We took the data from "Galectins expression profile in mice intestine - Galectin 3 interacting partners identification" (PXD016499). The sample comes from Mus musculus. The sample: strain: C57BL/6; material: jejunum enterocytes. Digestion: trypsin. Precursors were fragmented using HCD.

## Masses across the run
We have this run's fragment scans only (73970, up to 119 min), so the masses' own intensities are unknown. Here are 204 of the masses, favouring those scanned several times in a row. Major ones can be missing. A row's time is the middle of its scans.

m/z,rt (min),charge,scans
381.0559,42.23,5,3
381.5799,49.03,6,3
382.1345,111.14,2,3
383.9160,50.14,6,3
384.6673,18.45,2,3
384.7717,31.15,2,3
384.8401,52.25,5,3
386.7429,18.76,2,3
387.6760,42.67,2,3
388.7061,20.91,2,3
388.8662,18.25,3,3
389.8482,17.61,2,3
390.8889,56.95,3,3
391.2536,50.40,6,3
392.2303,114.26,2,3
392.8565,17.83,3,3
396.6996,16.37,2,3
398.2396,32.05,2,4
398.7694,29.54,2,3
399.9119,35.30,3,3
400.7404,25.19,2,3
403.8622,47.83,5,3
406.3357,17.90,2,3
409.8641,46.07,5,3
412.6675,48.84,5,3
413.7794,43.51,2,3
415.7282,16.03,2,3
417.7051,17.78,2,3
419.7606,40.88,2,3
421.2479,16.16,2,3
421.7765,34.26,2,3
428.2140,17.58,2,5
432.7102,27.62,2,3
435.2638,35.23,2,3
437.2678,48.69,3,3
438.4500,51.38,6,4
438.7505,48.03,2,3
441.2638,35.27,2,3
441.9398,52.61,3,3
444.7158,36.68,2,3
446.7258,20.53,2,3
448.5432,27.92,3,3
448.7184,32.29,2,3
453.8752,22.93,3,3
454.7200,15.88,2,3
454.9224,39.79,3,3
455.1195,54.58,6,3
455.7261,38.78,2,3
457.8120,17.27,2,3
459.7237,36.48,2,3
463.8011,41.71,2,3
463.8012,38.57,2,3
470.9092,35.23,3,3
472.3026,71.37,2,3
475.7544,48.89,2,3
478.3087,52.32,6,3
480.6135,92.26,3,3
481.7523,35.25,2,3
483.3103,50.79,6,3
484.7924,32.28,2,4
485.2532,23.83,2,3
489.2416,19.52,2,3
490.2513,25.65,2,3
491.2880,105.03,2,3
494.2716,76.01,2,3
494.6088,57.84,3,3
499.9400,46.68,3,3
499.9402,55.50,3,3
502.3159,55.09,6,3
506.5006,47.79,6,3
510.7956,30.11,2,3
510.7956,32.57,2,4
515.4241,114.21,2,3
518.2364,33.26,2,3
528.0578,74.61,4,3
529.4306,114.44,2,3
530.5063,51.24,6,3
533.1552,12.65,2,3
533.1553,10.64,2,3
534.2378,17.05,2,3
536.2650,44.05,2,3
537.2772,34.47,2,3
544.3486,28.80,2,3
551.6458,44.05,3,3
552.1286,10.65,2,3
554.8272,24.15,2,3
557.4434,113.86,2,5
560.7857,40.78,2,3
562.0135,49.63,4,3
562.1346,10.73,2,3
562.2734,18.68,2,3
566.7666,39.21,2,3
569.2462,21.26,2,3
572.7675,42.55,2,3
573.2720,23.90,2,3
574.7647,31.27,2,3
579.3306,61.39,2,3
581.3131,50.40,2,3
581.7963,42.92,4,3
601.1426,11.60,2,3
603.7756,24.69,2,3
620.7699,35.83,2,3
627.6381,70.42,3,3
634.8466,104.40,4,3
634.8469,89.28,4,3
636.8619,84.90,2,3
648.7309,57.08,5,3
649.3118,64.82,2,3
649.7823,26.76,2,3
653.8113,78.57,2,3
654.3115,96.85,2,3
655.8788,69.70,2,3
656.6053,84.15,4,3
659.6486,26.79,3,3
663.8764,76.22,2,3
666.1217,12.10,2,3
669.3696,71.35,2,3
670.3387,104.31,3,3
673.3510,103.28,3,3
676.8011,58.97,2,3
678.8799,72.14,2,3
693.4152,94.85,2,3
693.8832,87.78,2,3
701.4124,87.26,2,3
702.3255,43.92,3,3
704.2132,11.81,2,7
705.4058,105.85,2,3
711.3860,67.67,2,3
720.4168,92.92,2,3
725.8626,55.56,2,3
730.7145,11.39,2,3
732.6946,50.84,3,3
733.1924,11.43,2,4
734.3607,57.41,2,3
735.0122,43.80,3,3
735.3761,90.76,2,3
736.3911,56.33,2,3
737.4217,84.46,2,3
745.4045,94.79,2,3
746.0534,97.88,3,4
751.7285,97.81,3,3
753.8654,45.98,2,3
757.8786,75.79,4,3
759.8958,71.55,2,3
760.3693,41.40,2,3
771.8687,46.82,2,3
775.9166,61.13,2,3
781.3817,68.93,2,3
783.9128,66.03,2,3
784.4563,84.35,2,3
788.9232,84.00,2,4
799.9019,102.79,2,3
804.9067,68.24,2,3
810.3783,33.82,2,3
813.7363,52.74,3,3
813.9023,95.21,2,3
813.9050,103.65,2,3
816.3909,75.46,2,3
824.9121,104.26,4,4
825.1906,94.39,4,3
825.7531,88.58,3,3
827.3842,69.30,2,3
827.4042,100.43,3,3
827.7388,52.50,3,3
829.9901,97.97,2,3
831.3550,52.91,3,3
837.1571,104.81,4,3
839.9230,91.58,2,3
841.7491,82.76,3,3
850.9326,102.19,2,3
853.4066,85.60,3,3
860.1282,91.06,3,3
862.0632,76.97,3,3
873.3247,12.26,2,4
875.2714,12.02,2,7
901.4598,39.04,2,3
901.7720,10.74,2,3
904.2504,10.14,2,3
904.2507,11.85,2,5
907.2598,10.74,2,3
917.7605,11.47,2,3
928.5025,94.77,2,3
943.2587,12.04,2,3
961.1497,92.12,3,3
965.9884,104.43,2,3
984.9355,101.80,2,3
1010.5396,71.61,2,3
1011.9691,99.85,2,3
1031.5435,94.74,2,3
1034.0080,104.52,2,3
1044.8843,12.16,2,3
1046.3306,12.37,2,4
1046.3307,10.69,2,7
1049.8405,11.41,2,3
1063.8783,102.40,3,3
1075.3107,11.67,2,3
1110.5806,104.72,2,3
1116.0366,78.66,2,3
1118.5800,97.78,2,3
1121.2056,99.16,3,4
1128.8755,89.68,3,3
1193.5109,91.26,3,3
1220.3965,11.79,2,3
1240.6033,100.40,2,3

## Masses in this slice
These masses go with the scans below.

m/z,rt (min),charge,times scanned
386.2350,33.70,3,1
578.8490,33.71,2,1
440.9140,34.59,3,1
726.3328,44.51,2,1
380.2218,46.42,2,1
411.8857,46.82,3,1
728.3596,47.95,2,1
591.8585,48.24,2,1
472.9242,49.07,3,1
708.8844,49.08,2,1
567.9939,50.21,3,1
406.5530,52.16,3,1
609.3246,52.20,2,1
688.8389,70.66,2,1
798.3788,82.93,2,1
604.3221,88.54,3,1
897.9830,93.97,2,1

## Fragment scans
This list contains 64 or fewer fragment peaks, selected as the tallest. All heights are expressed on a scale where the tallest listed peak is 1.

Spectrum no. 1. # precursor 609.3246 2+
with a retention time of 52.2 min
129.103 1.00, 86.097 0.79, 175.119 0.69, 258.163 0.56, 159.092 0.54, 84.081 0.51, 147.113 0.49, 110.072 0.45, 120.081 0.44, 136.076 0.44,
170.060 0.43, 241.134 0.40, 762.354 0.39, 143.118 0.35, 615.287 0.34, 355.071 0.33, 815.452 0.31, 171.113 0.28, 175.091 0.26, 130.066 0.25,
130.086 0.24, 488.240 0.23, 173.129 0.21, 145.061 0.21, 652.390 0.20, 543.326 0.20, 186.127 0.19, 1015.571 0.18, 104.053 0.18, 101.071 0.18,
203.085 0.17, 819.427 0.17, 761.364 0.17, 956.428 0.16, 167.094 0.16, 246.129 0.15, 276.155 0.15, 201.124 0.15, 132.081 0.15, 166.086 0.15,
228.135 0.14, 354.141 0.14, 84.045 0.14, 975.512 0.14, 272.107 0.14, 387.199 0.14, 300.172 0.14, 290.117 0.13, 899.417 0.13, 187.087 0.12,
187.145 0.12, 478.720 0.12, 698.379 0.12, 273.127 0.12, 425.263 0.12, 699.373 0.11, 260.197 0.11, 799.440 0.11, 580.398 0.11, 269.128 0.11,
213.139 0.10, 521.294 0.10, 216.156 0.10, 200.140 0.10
Peaks accounted for: 175.119 (y1 +R), 425.263 (y3 +HL), 652.390 (y5 +NI), 815.452 (y6 +Y), 1015.571 (y8 +SL), 203.085 (b2 +MA), 290.117 (b3 +S), 272.107 (b3-H2O), 175.091 (a2), 86.097 (immonium L/I), 104.053 (immonium M), 110.072 (immonium H), 136.076 (immonium Y)
Top hit: MASLYNIHLR [99%]

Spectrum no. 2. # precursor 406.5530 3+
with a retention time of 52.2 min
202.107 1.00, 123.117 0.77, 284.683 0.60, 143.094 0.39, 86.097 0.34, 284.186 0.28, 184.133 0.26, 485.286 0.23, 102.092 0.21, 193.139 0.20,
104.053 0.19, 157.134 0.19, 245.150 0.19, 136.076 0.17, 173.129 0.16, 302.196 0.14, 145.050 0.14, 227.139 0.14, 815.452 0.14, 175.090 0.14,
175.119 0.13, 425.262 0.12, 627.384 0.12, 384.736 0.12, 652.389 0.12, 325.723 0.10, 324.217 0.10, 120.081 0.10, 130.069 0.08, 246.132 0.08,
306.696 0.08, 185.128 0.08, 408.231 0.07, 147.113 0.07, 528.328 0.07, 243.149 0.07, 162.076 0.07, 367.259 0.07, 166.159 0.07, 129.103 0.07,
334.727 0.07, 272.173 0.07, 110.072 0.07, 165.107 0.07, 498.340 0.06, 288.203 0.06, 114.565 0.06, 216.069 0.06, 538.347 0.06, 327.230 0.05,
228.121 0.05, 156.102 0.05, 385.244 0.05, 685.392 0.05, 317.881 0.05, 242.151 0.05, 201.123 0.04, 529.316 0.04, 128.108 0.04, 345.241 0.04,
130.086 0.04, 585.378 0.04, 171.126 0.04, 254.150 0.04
Same neutral mass as scan 1, in a different charge state and at about the same time. Recurring here: scan 1's y1, y3, y5 and y6.
Peaks accounted for: 175.119 (y1 +R), 288.203 (y2 +L), 425.262 (y3 +H), 538.347 (y4 +I), 652.389 (y5 +N), 815.452 (y6 +Y), 408.231 (y6 2+), 175.090 (a2), 86.097 (immonium L/I), 104.053 (immonium M), 110.072 (immonium H), 136.076 (immonium Y)
Top hit: MASLYNIHLR [99%]

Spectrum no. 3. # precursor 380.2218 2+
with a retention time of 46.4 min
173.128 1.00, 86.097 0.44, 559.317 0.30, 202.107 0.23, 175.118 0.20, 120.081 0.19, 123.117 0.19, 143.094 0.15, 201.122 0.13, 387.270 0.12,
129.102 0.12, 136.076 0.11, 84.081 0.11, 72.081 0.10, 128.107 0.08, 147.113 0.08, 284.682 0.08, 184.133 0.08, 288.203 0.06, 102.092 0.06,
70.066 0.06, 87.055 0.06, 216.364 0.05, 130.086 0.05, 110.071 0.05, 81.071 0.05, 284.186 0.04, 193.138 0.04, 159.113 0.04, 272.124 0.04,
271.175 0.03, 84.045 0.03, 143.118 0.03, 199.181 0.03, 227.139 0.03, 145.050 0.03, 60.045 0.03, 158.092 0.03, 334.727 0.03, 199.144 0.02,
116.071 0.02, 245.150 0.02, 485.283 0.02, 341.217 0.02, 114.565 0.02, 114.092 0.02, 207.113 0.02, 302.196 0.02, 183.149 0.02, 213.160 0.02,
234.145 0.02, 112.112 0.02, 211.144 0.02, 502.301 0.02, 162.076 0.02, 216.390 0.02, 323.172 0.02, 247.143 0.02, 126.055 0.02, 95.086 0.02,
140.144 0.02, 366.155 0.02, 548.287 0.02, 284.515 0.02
Peaks accounted for: 175.118 (y1 +R), 288.203 (y2 +L), 387.270 (y3 +V), 502.301 (y4 +D), 559.317 (y5 +G), 201.122 (b2 +SL), 158.092 (y1-NH3), 271.175 (y2-NH3), 60.045 (a1), 173.128 (a2), 213.160 (int(VL)), 272.124 (int(GDV)), 72.081 (immonium V), 86.097 (immonium L/I)
Top hit: SLGDVLR [98%]

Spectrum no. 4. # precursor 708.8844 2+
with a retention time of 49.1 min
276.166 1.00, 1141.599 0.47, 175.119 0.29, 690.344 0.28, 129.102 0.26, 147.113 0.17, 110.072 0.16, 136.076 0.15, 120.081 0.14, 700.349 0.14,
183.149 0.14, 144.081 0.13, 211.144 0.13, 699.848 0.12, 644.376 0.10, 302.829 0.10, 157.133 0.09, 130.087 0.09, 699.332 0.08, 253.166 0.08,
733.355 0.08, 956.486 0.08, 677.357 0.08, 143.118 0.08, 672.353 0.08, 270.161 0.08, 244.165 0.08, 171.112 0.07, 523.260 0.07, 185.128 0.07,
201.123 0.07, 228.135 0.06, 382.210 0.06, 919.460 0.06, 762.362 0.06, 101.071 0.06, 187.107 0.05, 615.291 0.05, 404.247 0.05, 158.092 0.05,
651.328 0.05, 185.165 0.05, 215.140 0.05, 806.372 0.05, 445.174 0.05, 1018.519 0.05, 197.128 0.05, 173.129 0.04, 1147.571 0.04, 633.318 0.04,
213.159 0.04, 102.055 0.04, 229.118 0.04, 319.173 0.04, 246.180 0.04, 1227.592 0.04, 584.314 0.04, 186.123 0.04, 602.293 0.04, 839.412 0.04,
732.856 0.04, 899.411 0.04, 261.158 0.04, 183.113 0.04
Peaks accounted for: 175.119 (y1 +R), 276.166 (y2 +T), 602.293 (y6), 806.372 (y8 +GF), 919.460 (y9 +L), 1018.519 (y10 +V), 1147.571 (y11 +E), 1141.599 (b11), 158.092 (y1-NH3), 253.166 (b2-NH3), 382.210 (b3-NH3), 102.055 (immonium E), 120.081 (immonium F)
Top hit: IREVLGFGGPDTR [99%]

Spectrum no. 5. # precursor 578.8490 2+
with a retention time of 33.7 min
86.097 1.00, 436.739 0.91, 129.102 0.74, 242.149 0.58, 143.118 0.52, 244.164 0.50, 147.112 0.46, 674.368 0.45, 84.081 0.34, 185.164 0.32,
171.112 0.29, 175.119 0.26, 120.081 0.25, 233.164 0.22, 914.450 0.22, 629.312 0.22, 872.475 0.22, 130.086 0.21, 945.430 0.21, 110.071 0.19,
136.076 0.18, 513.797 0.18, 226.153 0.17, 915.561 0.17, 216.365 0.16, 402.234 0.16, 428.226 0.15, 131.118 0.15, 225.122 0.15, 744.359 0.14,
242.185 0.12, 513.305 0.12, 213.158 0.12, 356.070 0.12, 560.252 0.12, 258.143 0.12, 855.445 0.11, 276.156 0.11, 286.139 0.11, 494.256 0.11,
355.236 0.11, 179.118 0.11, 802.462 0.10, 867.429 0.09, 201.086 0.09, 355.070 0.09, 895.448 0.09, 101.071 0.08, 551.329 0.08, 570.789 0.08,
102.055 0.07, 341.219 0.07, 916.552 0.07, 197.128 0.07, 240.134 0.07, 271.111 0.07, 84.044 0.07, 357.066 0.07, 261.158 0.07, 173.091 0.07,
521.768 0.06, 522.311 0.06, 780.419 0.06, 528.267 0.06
Peaks accounted for: 147.112 (y1 +K), 276.156 (y2 +E), 674.368 (y6), 802.462 (y7 +K), 915.561 (y8 +L), 522.311 (y9 2+ +Q), 242.149 (b2 +IQ), 355.236 (b3 +L), 341.219 (b6 2+ +KPT), 129.102 (y1-H2O), 130.086 (y1-NH3), 258.143 (y2-H2O), 513.305 (y9-H2O 2+), 513.797 (y9-NH3 2+), 225.122 (b2-NH3), 286.139 (int(PTS)), 528.267 (int(PTSIE)), 84.044 (immonium E-H2O), 84.081 (immonium K-NH3), 86.097 (immonium L/I), 101.071 (immonium Q), 102.055 (immonium E)
Top hit: IQLKPTSIEK [99%]

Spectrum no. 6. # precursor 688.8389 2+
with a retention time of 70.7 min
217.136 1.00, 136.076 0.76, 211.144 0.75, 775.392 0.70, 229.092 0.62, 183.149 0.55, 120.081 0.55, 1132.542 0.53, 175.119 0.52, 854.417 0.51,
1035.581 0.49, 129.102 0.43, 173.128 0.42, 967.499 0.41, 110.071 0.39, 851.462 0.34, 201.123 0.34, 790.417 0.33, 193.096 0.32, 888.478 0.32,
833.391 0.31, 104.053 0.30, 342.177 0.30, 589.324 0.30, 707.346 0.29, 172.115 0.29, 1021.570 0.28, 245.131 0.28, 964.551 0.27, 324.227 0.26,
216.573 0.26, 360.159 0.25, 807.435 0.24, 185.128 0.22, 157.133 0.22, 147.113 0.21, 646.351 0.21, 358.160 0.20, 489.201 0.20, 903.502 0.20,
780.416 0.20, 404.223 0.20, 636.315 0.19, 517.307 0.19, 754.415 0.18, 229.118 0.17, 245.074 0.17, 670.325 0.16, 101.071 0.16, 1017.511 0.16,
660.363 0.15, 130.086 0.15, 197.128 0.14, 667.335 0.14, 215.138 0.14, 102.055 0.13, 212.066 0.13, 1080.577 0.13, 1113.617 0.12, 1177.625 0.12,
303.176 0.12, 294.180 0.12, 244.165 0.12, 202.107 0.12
Peaks accounted for: 175.119 (y1 +R), 303.176 (y2 +Q), 404.223 (y3 +T), 517.307 (y4 +L), 646.351 (y5 +E), 775.392 (y6 +E), 888.478 (y7 +I), 1017.511 (y8 +E), 1132.542 (y9 +D), 245.131 (b2 +ML), 360.159 (b3 +D), 489.201 (b4 +E), 217.136 (a2), 358.160 (int(LDE)), 101.071 (immonium Q), 102.055 (immonium E), 104.053 (immonium M)
Top hit: MLDEIEELTQR [99%]
Further peaks fit a co-eluting peptide: NNIALALEVTYR, charge 2, m/z 688.88; its peaks: 229.092 (b2), 342.177 (b3), 667.335 (y5), 851.462 (y7), 1035.581 (y9)

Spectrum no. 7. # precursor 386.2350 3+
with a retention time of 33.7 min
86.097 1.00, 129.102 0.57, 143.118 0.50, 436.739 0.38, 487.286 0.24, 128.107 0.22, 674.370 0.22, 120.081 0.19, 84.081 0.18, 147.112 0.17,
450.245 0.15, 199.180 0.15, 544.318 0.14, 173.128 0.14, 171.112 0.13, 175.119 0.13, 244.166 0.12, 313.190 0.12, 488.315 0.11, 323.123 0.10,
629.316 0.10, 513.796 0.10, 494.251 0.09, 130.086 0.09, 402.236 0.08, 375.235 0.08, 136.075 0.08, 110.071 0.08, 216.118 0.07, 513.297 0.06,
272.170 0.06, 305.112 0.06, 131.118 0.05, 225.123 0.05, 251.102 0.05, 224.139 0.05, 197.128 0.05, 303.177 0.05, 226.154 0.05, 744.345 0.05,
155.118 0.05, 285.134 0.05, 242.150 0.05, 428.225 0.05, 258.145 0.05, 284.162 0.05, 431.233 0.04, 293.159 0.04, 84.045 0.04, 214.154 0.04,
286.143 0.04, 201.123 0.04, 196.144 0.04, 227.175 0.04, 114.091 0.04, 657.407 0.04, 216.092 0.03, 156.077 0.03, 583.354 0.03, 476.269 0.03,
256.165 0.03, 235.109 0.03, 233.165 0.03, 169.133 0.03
Same neutral mass as scan 5, at another charge and at about the same time. Shared peaks include scan 5's b2, y1 and y6.
Peaks accounted for: 147.112 (y1 +K), 476.269 (y4 +SIE), 674.370 (y6 +PT), 242.150 (b2 +IQ), 129.102 (y1-H2O), 130.086 (y1-NH3), 258.145 (y2-H2O), 513.297 (y9-H2O 2+), 513.796 (y9-NH3 2+), 224.139 (b2-H2O), 225.123 (b2-NH3), 233.165 (b4-H2O 2+), 214.154 (a2), 84.045 (immonium E-H2O), 84.081 (immonium K-NH3), 86.097 (immonium L/I)
Top hit: IQLKPTSIEK [90%]

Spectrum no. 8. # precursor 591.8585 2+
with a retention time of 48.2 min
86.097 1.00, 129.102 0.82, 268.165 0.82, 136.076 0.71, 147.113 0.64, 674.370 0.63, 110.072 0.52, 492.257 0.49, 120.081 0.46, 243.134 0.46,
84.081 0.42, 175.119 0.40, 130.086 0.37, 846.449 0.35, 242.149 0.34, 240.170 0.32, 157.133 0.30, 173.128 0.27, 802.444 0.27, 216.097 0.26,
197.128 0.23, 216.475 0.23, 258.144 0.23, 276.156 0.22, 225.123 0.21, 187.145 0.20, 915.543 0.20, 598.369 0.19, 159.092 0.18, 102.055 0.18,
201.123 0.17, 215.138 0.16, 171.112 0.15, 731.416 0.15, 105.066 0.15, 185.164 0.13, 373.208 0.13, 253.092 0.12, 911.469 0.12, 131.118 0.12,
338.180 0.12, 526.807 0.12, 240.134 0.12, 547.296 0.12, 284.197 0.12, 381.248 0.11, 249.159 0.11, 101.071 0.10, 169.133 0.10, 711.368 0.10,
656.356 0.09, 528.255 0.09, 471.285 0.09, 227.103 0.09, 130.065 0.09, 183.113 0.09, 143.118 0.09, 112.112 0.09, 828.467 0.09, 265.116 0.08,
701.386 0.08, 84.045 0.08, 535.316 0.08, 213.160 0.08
Against scan 5, the neutral mass is about 26.02 Da heavier. The peaks in common include scan 5's y1, y2, y6 and y8. Shifted by that mass: that scan's b2 to 268.165, b3 to 381.248.
Peaks accounted for: 147.113 (y1 +K), 276.156 (y2 +E), 674.370 (y6), 915.543 (y8 +LK), 268.165 (b2 +(+26)-IQ), 381.248 (b3 +L), 129.102 (y1-H2O), 130.086 (y1-NH3), 258.144 (y2-H2O), 656.356 (y6-H2O), 112.112 (a1), 240.170 (a2), 84.045 (immonium E-H2O), 84.081 (immonium K-NH3), 86.097 (immonium L/I), 101.071 (immonium Q), 102.055 (immonium E)
Top hit: (+26)-IQLKPTSIEK [80%]; another sequence or form [20%]

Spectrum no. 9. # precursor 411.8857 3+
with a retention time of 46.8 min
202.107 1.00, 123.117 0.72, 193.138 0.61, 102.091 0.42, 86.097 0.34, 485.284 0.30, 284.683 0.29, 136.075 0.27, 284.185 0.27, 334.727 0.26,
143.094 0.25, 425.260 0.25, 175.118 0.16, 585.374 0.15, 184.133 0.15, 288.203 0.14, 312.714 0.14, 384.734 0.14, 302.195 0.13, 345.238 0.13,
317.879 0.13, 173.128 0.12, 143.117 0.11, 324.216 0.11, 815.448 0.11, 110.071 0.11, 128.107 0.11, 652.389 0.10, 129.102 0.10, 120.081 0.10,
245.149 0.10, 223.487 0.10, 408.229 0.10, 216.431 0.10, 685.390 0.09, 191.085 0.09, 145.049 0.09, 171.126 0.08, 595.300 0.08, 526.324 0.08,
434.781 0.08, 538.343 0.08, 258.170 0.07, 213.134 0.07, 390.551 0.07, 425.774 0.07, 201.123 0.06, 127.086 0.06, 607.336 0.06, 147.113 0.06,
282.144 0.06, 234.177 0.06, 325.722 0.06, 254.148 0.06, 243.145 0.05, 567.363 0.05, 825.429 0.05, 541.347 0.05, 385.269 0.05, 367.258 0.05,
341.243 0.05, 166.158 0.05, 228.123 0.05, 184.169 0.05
Compared with scan 2, this peptide measures about 16.00 Da heavier. Recurring here: scan 2's y1, y2, y3, y4, y5, y6 and y6 2+.
Peaks accounted for: 175.118 (y1 +R), 288.203 (y2 +L), 425.260 (y3 +H), 213.134 (y3 2+), 538.343 (y4 +I), 652.389 (y5 +N), 815.448 (y6 +Y), 408.229 (y6 2+), 191.085 (a2), 390.551 (precursor-CH4SO 3+), 86.097 (immonium L/I), 110.071 (immonium H), 136.075 (immonium Y)
Top hit: M(ox)ASLYNIHLR [99%]

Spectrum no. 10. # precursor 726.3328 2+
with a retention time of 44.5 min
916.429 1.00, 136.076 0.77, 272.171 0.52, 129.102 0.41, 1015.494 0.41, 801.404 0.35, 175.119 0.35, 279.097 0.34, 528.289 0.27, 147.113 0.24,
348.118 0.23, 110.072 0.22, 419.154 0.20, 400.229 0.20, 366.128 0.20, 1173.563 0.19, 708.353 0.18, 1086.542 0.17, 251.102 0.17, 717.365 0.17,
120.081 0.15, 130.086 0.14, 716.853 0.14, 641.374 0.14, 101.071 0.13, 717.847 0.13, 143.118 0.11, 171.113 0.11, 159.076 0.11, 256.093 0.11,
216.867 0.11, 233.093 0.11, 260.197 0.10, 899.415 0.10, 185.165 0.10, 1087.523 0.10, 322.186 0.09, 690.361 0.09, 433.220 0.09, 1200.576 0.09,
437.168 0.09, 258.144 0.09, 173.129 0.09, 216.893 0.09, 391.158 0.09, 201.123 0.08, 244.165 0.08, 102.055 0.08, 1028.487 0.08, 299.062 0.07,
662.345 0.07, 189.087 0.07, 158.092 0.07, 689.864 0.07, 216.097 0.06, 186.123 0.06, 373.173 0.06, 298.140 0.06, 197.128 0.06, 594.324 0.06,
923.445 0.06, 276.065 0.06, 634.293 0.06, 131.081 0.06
Peaks accounted for: 175.119 (y1 +R), 272.171 (y2 +P), 400.229 (y3 +Q), 528.289 (y4 +Q), 641.374 (y5 +L), 801.404 (y6 +C(cam)), 916.429 (y7 +D), 1015.494 (y8 +V), 1086.542 (y9 +A), 1173.563 (y10 +S), 279.097 (b2 +YD), 366.128 (b3 +S), 437.168 (b4 +A), 158.092 (y1-NH3), 348.118 (b3-H2O), 419.154 (b4-H2O), 251.102 (a2), 131.081 (int(SA-CO)), 143.118 (int(AV-CO)), 159.076 (int(SA)), 171.113 (int(AV)), 258.144 (int(SAV)), 276.065 (int(DC(cam))), 373.173 (int(DSAV)), 101.071 (immonium Q), 136.076 (immonium Y)
Top hit: YDSAVDC(cam)LQQPR [99%]

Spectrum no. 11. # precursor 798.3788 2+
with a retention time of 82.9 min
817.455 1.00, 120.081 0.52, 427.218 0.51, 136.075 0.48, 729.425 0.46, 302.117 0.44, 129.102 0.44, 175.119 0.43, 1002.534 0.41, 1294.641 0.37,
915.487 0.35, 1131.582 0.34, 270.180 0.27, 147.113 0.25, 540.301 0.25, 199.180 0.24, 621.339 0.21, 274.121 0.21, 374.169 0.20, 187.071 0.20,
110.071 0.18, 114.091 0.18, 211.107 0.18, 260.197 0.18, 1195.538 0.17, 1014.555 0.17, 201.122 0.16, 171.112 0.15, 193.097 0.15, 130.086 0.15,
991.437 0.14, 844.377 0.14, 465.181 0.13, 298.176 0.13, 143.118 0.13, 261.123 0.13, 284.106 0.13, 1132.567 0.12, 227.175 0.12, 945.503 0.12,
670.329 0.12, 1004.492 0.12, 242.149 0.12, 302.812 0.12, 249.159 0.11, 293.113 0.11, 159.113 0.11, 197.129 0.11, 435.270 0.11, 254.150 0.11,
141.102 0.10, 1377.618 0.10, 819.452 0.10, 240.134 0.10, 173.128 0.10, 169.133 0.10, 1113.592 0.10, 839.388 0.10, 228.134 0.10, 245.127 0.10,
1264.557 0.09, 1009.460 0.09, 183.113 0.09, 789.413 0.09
Peaks accounted for: 175.119 (y1 +R), 435.270 (y3 +FI), 621.339 (y5 +GE), 817.455 (y7 +PV), 945.503 (y8 +Q), 1002.534 (y9 +G), 1131.582 (y10 +E), 1294.641 (y11 +Y), 302.117 (b2 +(ac)-VC(cam)), 465.181 (b3 +Y), 284.106 (b2-H2O), 114.091 (a1), 274.121 (a2), 254.150 (int(PVG)), 120.081 (immonium F), 136.075 (immonium Y)
Top hit: (ac)-VC(cam)YEGQPVGEFIR [85%]; another sequence or form [15%]

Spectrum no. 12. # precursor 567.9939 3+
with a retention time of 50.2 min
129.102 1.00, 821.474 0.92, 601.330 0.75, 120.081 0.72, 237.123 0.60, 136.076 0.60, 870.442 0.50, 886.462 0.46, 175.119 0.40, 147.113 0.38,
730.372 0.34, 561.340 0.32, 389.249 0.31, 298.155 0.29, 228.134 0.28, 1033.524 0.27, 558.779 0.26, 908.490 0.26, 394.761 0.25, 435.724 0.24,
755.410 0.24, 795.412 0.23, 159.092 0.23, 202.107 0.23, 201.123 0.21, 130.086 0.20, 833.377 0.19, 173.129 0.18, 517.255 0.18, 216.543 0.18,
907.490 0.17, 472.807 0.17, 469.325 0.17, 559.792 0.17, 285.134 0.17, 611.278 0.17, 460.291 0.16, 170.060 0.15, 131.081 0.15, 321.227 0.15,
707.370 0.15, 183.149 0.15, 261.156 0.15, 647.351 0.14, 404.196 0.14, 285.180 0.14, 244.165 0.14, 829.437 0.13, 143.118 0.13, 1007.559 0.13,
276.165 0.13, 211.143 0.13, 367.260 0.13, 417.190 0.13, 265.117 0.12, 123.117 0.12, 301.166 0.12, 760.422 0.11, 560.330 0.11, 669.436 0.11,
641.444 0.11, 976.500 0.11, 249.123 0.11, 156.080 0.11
Peaks accounted for: 175.119 (y1 +R), 276.165 (y2 +T), 389.249 (y3 +L), 601.330 (y5 +PD), 301.166 (y5 2+), 730.372 (y6 +E), 829.437 (y7 +V), 886.462 (y8 +G), 1033.524 (y9 +F), 469.325 (b4), 669.436 (b6 +TV), 755.410 (b14-H2O 2+), 641.444 (a6), 120.081 (immonium F)
Top hit: RALKTVFGVEPDLTR [99%]

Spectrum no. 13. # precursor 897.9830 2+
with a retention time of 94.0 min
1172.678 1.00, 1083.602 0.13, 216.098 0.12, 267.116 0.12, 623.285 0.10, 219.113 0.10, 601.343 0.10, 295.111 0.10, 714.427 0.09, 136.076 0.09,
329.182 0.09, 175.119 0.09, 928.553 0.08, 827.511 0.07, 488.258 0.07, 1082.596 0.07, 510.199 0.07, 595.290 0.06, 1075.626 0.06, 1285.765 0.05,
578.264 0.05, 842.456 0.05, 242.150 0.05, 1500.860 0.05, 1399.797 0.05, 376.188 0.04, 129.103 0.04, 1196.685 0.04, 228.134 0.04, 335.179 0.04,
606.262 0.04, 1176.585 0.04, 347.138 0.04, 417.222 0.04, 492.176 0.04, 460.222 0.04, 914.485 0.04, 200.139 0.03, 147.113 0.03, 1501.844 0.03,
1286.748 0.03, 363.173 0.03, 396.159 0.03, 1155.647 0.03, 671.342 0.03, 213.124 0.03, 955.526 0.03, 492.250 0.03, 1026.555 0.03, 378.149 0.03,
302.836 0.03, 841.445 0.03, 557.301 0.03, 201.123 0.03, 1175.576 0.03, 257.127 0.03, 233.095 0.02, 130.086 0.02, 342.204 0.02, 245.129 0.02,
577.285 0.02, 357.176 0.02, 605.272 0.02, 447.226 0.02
Peaks accounted for: 175.119 (y1 +R), 417.222 (y3 +NQ), 488.258 (y4 +A), 601.343 (y5 +L), 714.427 (y6 +I), 827.511 (y7 +L), 928.553 (y8 +T), 1075.626 (y9 +F), 1172.678 (y10 +P), 1285.765 (y11 +L), 1399.797 (y12 +N), 1500.860 (y13 +T), 295.111 (b2 +YM), 396.159 (b3 +T), 510.199 (b4 +N), 623.285 (b5 +L), 1155.647 (y10-NH3), 378.149 (b3-H2O), 605.272 (b5-H2O), 606.262 (b5-NH3), 267.116 (a2), 595.290 (a5), 200.139 (int(NL-CO)), 216.098 (int(TN)), 228.134 (int(NL)), 233.095 (int(MT)), 245.129 (int(PF)), 329.182 (int(TNL)), 347.138 (int(MTN)), 460.222 (int(MTNL)), 136.076 (immonium Y)
Top hit: YMTNLPFTLILANQR [99%]

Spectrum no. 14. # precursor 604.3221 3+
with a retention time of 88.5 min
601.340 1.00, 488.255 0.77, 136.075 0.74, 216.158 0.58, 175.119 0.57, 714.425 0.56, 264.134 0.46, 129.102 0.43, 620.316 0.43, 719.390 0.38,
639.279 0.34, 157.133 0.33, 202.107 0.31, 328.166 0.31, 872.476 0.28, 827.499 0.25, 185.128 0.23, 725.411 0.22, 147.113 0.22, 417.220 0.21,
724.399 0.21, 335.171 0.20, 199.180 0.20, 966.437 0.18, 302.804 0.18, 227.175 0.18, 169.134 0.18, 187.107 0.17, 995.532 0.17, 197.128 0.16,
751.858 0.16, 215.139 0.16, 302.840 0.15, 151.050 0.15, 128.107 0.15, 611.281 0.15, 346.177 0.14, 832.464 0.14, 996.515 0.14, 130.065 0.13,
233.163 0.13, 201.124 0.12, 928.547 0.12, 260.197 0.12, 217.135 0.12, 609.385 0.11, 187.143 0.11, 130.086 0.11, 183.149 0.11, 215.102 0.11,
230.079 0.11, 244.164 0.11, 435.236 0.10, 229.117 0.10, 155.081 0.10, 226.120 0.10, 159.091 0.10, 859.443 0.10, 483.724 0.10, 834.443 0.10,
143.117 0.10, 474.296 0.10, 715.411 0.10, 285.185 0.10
Compared with scan 13, the neutral mass is about 15.99 Da heavier. Shared peaks include that scan's y1, y3, y4, y5, y6, y7 and y8. Moved by the same mass: scan 13's b5 to 639.279.
Peaks accounted for: 175.119 (y1 +R), 417.220 (y3 +NQ), 488.255 (y4 +A), 601.340 (y5 +L), 714.425 (y6 +I), 827.499 (y7 +L), 928.547 (y8 +T), 639.279 (b5), 966.437 (b8-H2O), 611.281 (a5), 328.166 (int(PFT-H2O)), 346.177 (int(PFT)), 136.075 (immonium Y)
Top hit: YM(ox)TNLPFTLILANQR [99%]

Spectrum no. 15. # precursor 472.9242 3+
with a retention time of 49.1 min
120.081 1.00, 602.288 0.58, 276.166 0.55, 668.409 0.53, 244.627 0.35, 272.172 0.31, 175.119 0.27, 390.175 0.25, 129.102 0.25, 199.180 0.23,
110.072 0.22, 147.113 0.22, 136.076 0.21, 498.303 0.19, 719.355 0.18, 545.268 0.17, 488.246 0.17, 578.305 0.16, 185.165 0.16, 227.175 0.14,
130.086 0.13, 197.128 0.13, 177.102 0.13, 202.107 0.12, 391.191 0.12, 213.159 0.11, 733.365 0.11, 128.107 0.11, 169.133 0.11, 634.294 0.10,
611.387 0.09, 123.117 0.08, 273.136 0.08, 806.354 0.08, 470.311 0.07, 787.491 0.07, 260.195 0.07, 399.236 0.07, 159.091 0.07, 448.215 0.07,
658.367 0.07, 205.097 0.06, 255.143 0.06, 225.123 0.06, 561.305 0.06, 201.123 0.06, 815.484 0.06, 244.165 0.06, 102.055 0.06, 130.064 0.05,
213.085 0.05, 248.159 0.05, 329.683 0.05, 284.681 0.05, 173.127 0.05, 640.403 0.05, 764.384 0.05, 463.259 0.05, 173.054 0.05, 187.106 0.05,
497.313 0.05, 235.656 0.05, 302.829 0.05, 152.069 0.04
The same neutral mass as scan 4, at another charge and at about the same time. The peaks in common include that scan's y1, y2 and y6.
Peaks accounted for: 175.119 (y1 +R), 276.166 (y2 +T), 391.191 (y3 +D), 488.246 (y4 +P), 244.627 (y4 2+), 545.268 (y5 +G), 273.136 (y5 2+), 602.288 (y6 +G), 399.236 (b3 +IRE), 498.303 (b4 +V), 611.387 (b5 +L), 668.409 (b6 +G), 815.484 (b7 +F), 470.311 (a4), 177.102 (int(GF-CO)), 185.165 (int(VL-CO)), 205.097 (int(GF)), 213.085 (int(PD)), 213.159 (int(VL)), 102.055 (immonium E), 120.081 (immonium F)
Top hit: IREVLGFGGPDTR [99%]

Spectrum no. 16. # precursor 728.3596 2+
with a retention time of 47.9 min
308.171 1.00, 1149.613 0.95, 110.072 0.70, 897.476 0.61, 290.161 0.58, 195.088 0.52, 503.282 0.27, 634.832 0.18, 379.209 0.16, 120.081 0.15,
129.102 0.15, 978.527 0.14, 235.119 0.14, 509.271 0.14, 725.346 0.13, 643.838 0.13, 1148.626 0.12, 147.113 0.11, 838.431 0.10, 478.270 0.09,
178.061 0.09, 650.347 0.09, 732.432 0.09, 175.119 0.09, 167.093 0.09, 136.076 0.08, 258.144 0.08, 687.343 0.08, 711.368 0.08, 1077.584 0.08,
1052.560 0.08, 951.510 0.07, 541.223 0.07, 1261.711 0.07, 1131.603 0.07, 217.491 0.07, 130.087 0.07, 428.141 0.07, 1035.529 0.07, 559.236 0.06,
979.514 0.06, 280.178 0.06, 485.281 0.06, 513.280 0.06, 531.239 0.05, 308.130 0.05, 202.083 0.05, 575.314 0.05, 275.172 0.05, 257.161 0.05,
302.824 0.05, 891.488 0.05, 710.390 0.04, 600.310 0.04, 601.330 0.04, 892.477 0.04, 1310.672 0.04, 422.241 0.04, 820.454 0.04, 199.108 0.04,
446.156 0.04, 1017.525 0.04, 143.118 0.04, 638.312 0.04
Peaks accounted for: 175.119 (y1 +R), 513.280 (y5), 600.310 (y6 +S), 687.343 (y7 +S), 897.476 (y9 +PL), 446.156 (b4), 559.236 (b5 +L), 428.141 (b4-H2O), 541.223 (b5-H2O), 531.239 (a5)
Top hit: EDSNLPLSSPSPGR [90%]

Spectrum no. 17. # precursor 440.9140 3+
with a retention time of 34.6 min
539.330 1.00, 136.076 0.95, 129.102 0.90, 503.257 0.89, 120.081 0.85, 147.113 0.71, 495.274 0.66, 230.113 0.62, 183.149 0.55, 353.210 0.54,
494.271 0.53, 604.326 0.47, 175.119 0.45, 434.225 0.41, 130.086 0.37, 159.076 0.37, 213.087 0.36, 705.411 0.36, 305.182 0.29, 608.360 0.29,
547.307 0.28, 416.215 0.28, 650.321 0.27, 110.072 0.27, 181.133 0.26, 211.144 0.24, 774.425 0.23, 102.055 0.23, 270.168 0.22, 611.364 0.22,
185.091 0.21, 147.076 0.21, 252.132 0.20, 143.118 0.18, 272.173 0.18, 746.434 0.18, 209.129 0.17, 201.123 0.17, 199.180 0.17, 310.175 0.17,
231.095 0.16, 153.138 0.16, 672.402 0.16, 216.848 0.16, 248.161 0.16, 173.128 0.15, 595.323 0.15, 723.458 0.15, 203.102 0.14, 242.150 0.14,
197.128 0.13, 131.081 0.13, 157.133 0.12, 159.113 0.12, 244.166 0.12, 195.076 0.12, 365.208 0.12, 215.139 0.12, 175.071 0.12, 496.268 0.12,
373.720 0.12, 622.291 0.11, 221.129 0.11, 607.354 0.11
Peaks accounted for: 147.113 (y1 +K), 248.161 (y2 +T), 305.182 (y3 +G), 434.225 (y4 +E), 547.307 (y5 +I), 604.326 (y10 2+), 611.364 (b5), 774.425 (b6 +Y), 129.102 (y1-H2O), 130.086 (y1-NH3), 416.215 (y4-H2O), 595.323 (y10-H2O 2+), 746.434 (a6), 102.055 (immonium E), 136.076 (immonium Y)
Top hit: LNRLNYIEGTK [99%]

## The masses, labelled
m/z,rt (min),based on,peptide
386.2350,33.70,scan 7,IQLKPTSIEK
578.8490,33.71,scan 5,IQLKPTSIEK
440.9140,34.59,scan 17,LNRLNYIEGTK
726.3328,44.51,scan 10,YDSAVDC(cam)LQQPR
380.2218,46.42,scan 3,SLGDVLR
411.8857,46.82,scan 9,M(ox)ASLYNIHLR
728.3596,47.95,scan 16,EDSNLPLSSPSPGR
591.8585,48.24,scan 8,(+26)-IQLKPTSIEK (uncertain)
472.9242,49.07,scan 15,IREVLGFGGPDTR
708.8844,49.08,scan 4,IREVLGFGGPDTR
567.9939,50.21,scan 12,RALKTVFGVEPDLTR
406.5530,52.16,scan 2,MASLYNIHLR
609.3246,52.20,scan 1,MASLYNIHLR
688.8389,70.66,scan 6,MLDEIEELTQR
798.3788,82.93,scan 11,(ac)-VC(cam)YEGQPVGEFIR
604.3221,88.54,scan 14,YM(ox)TNLPFTLILANQR
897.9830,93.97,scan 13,YMTNLPFTLILANQR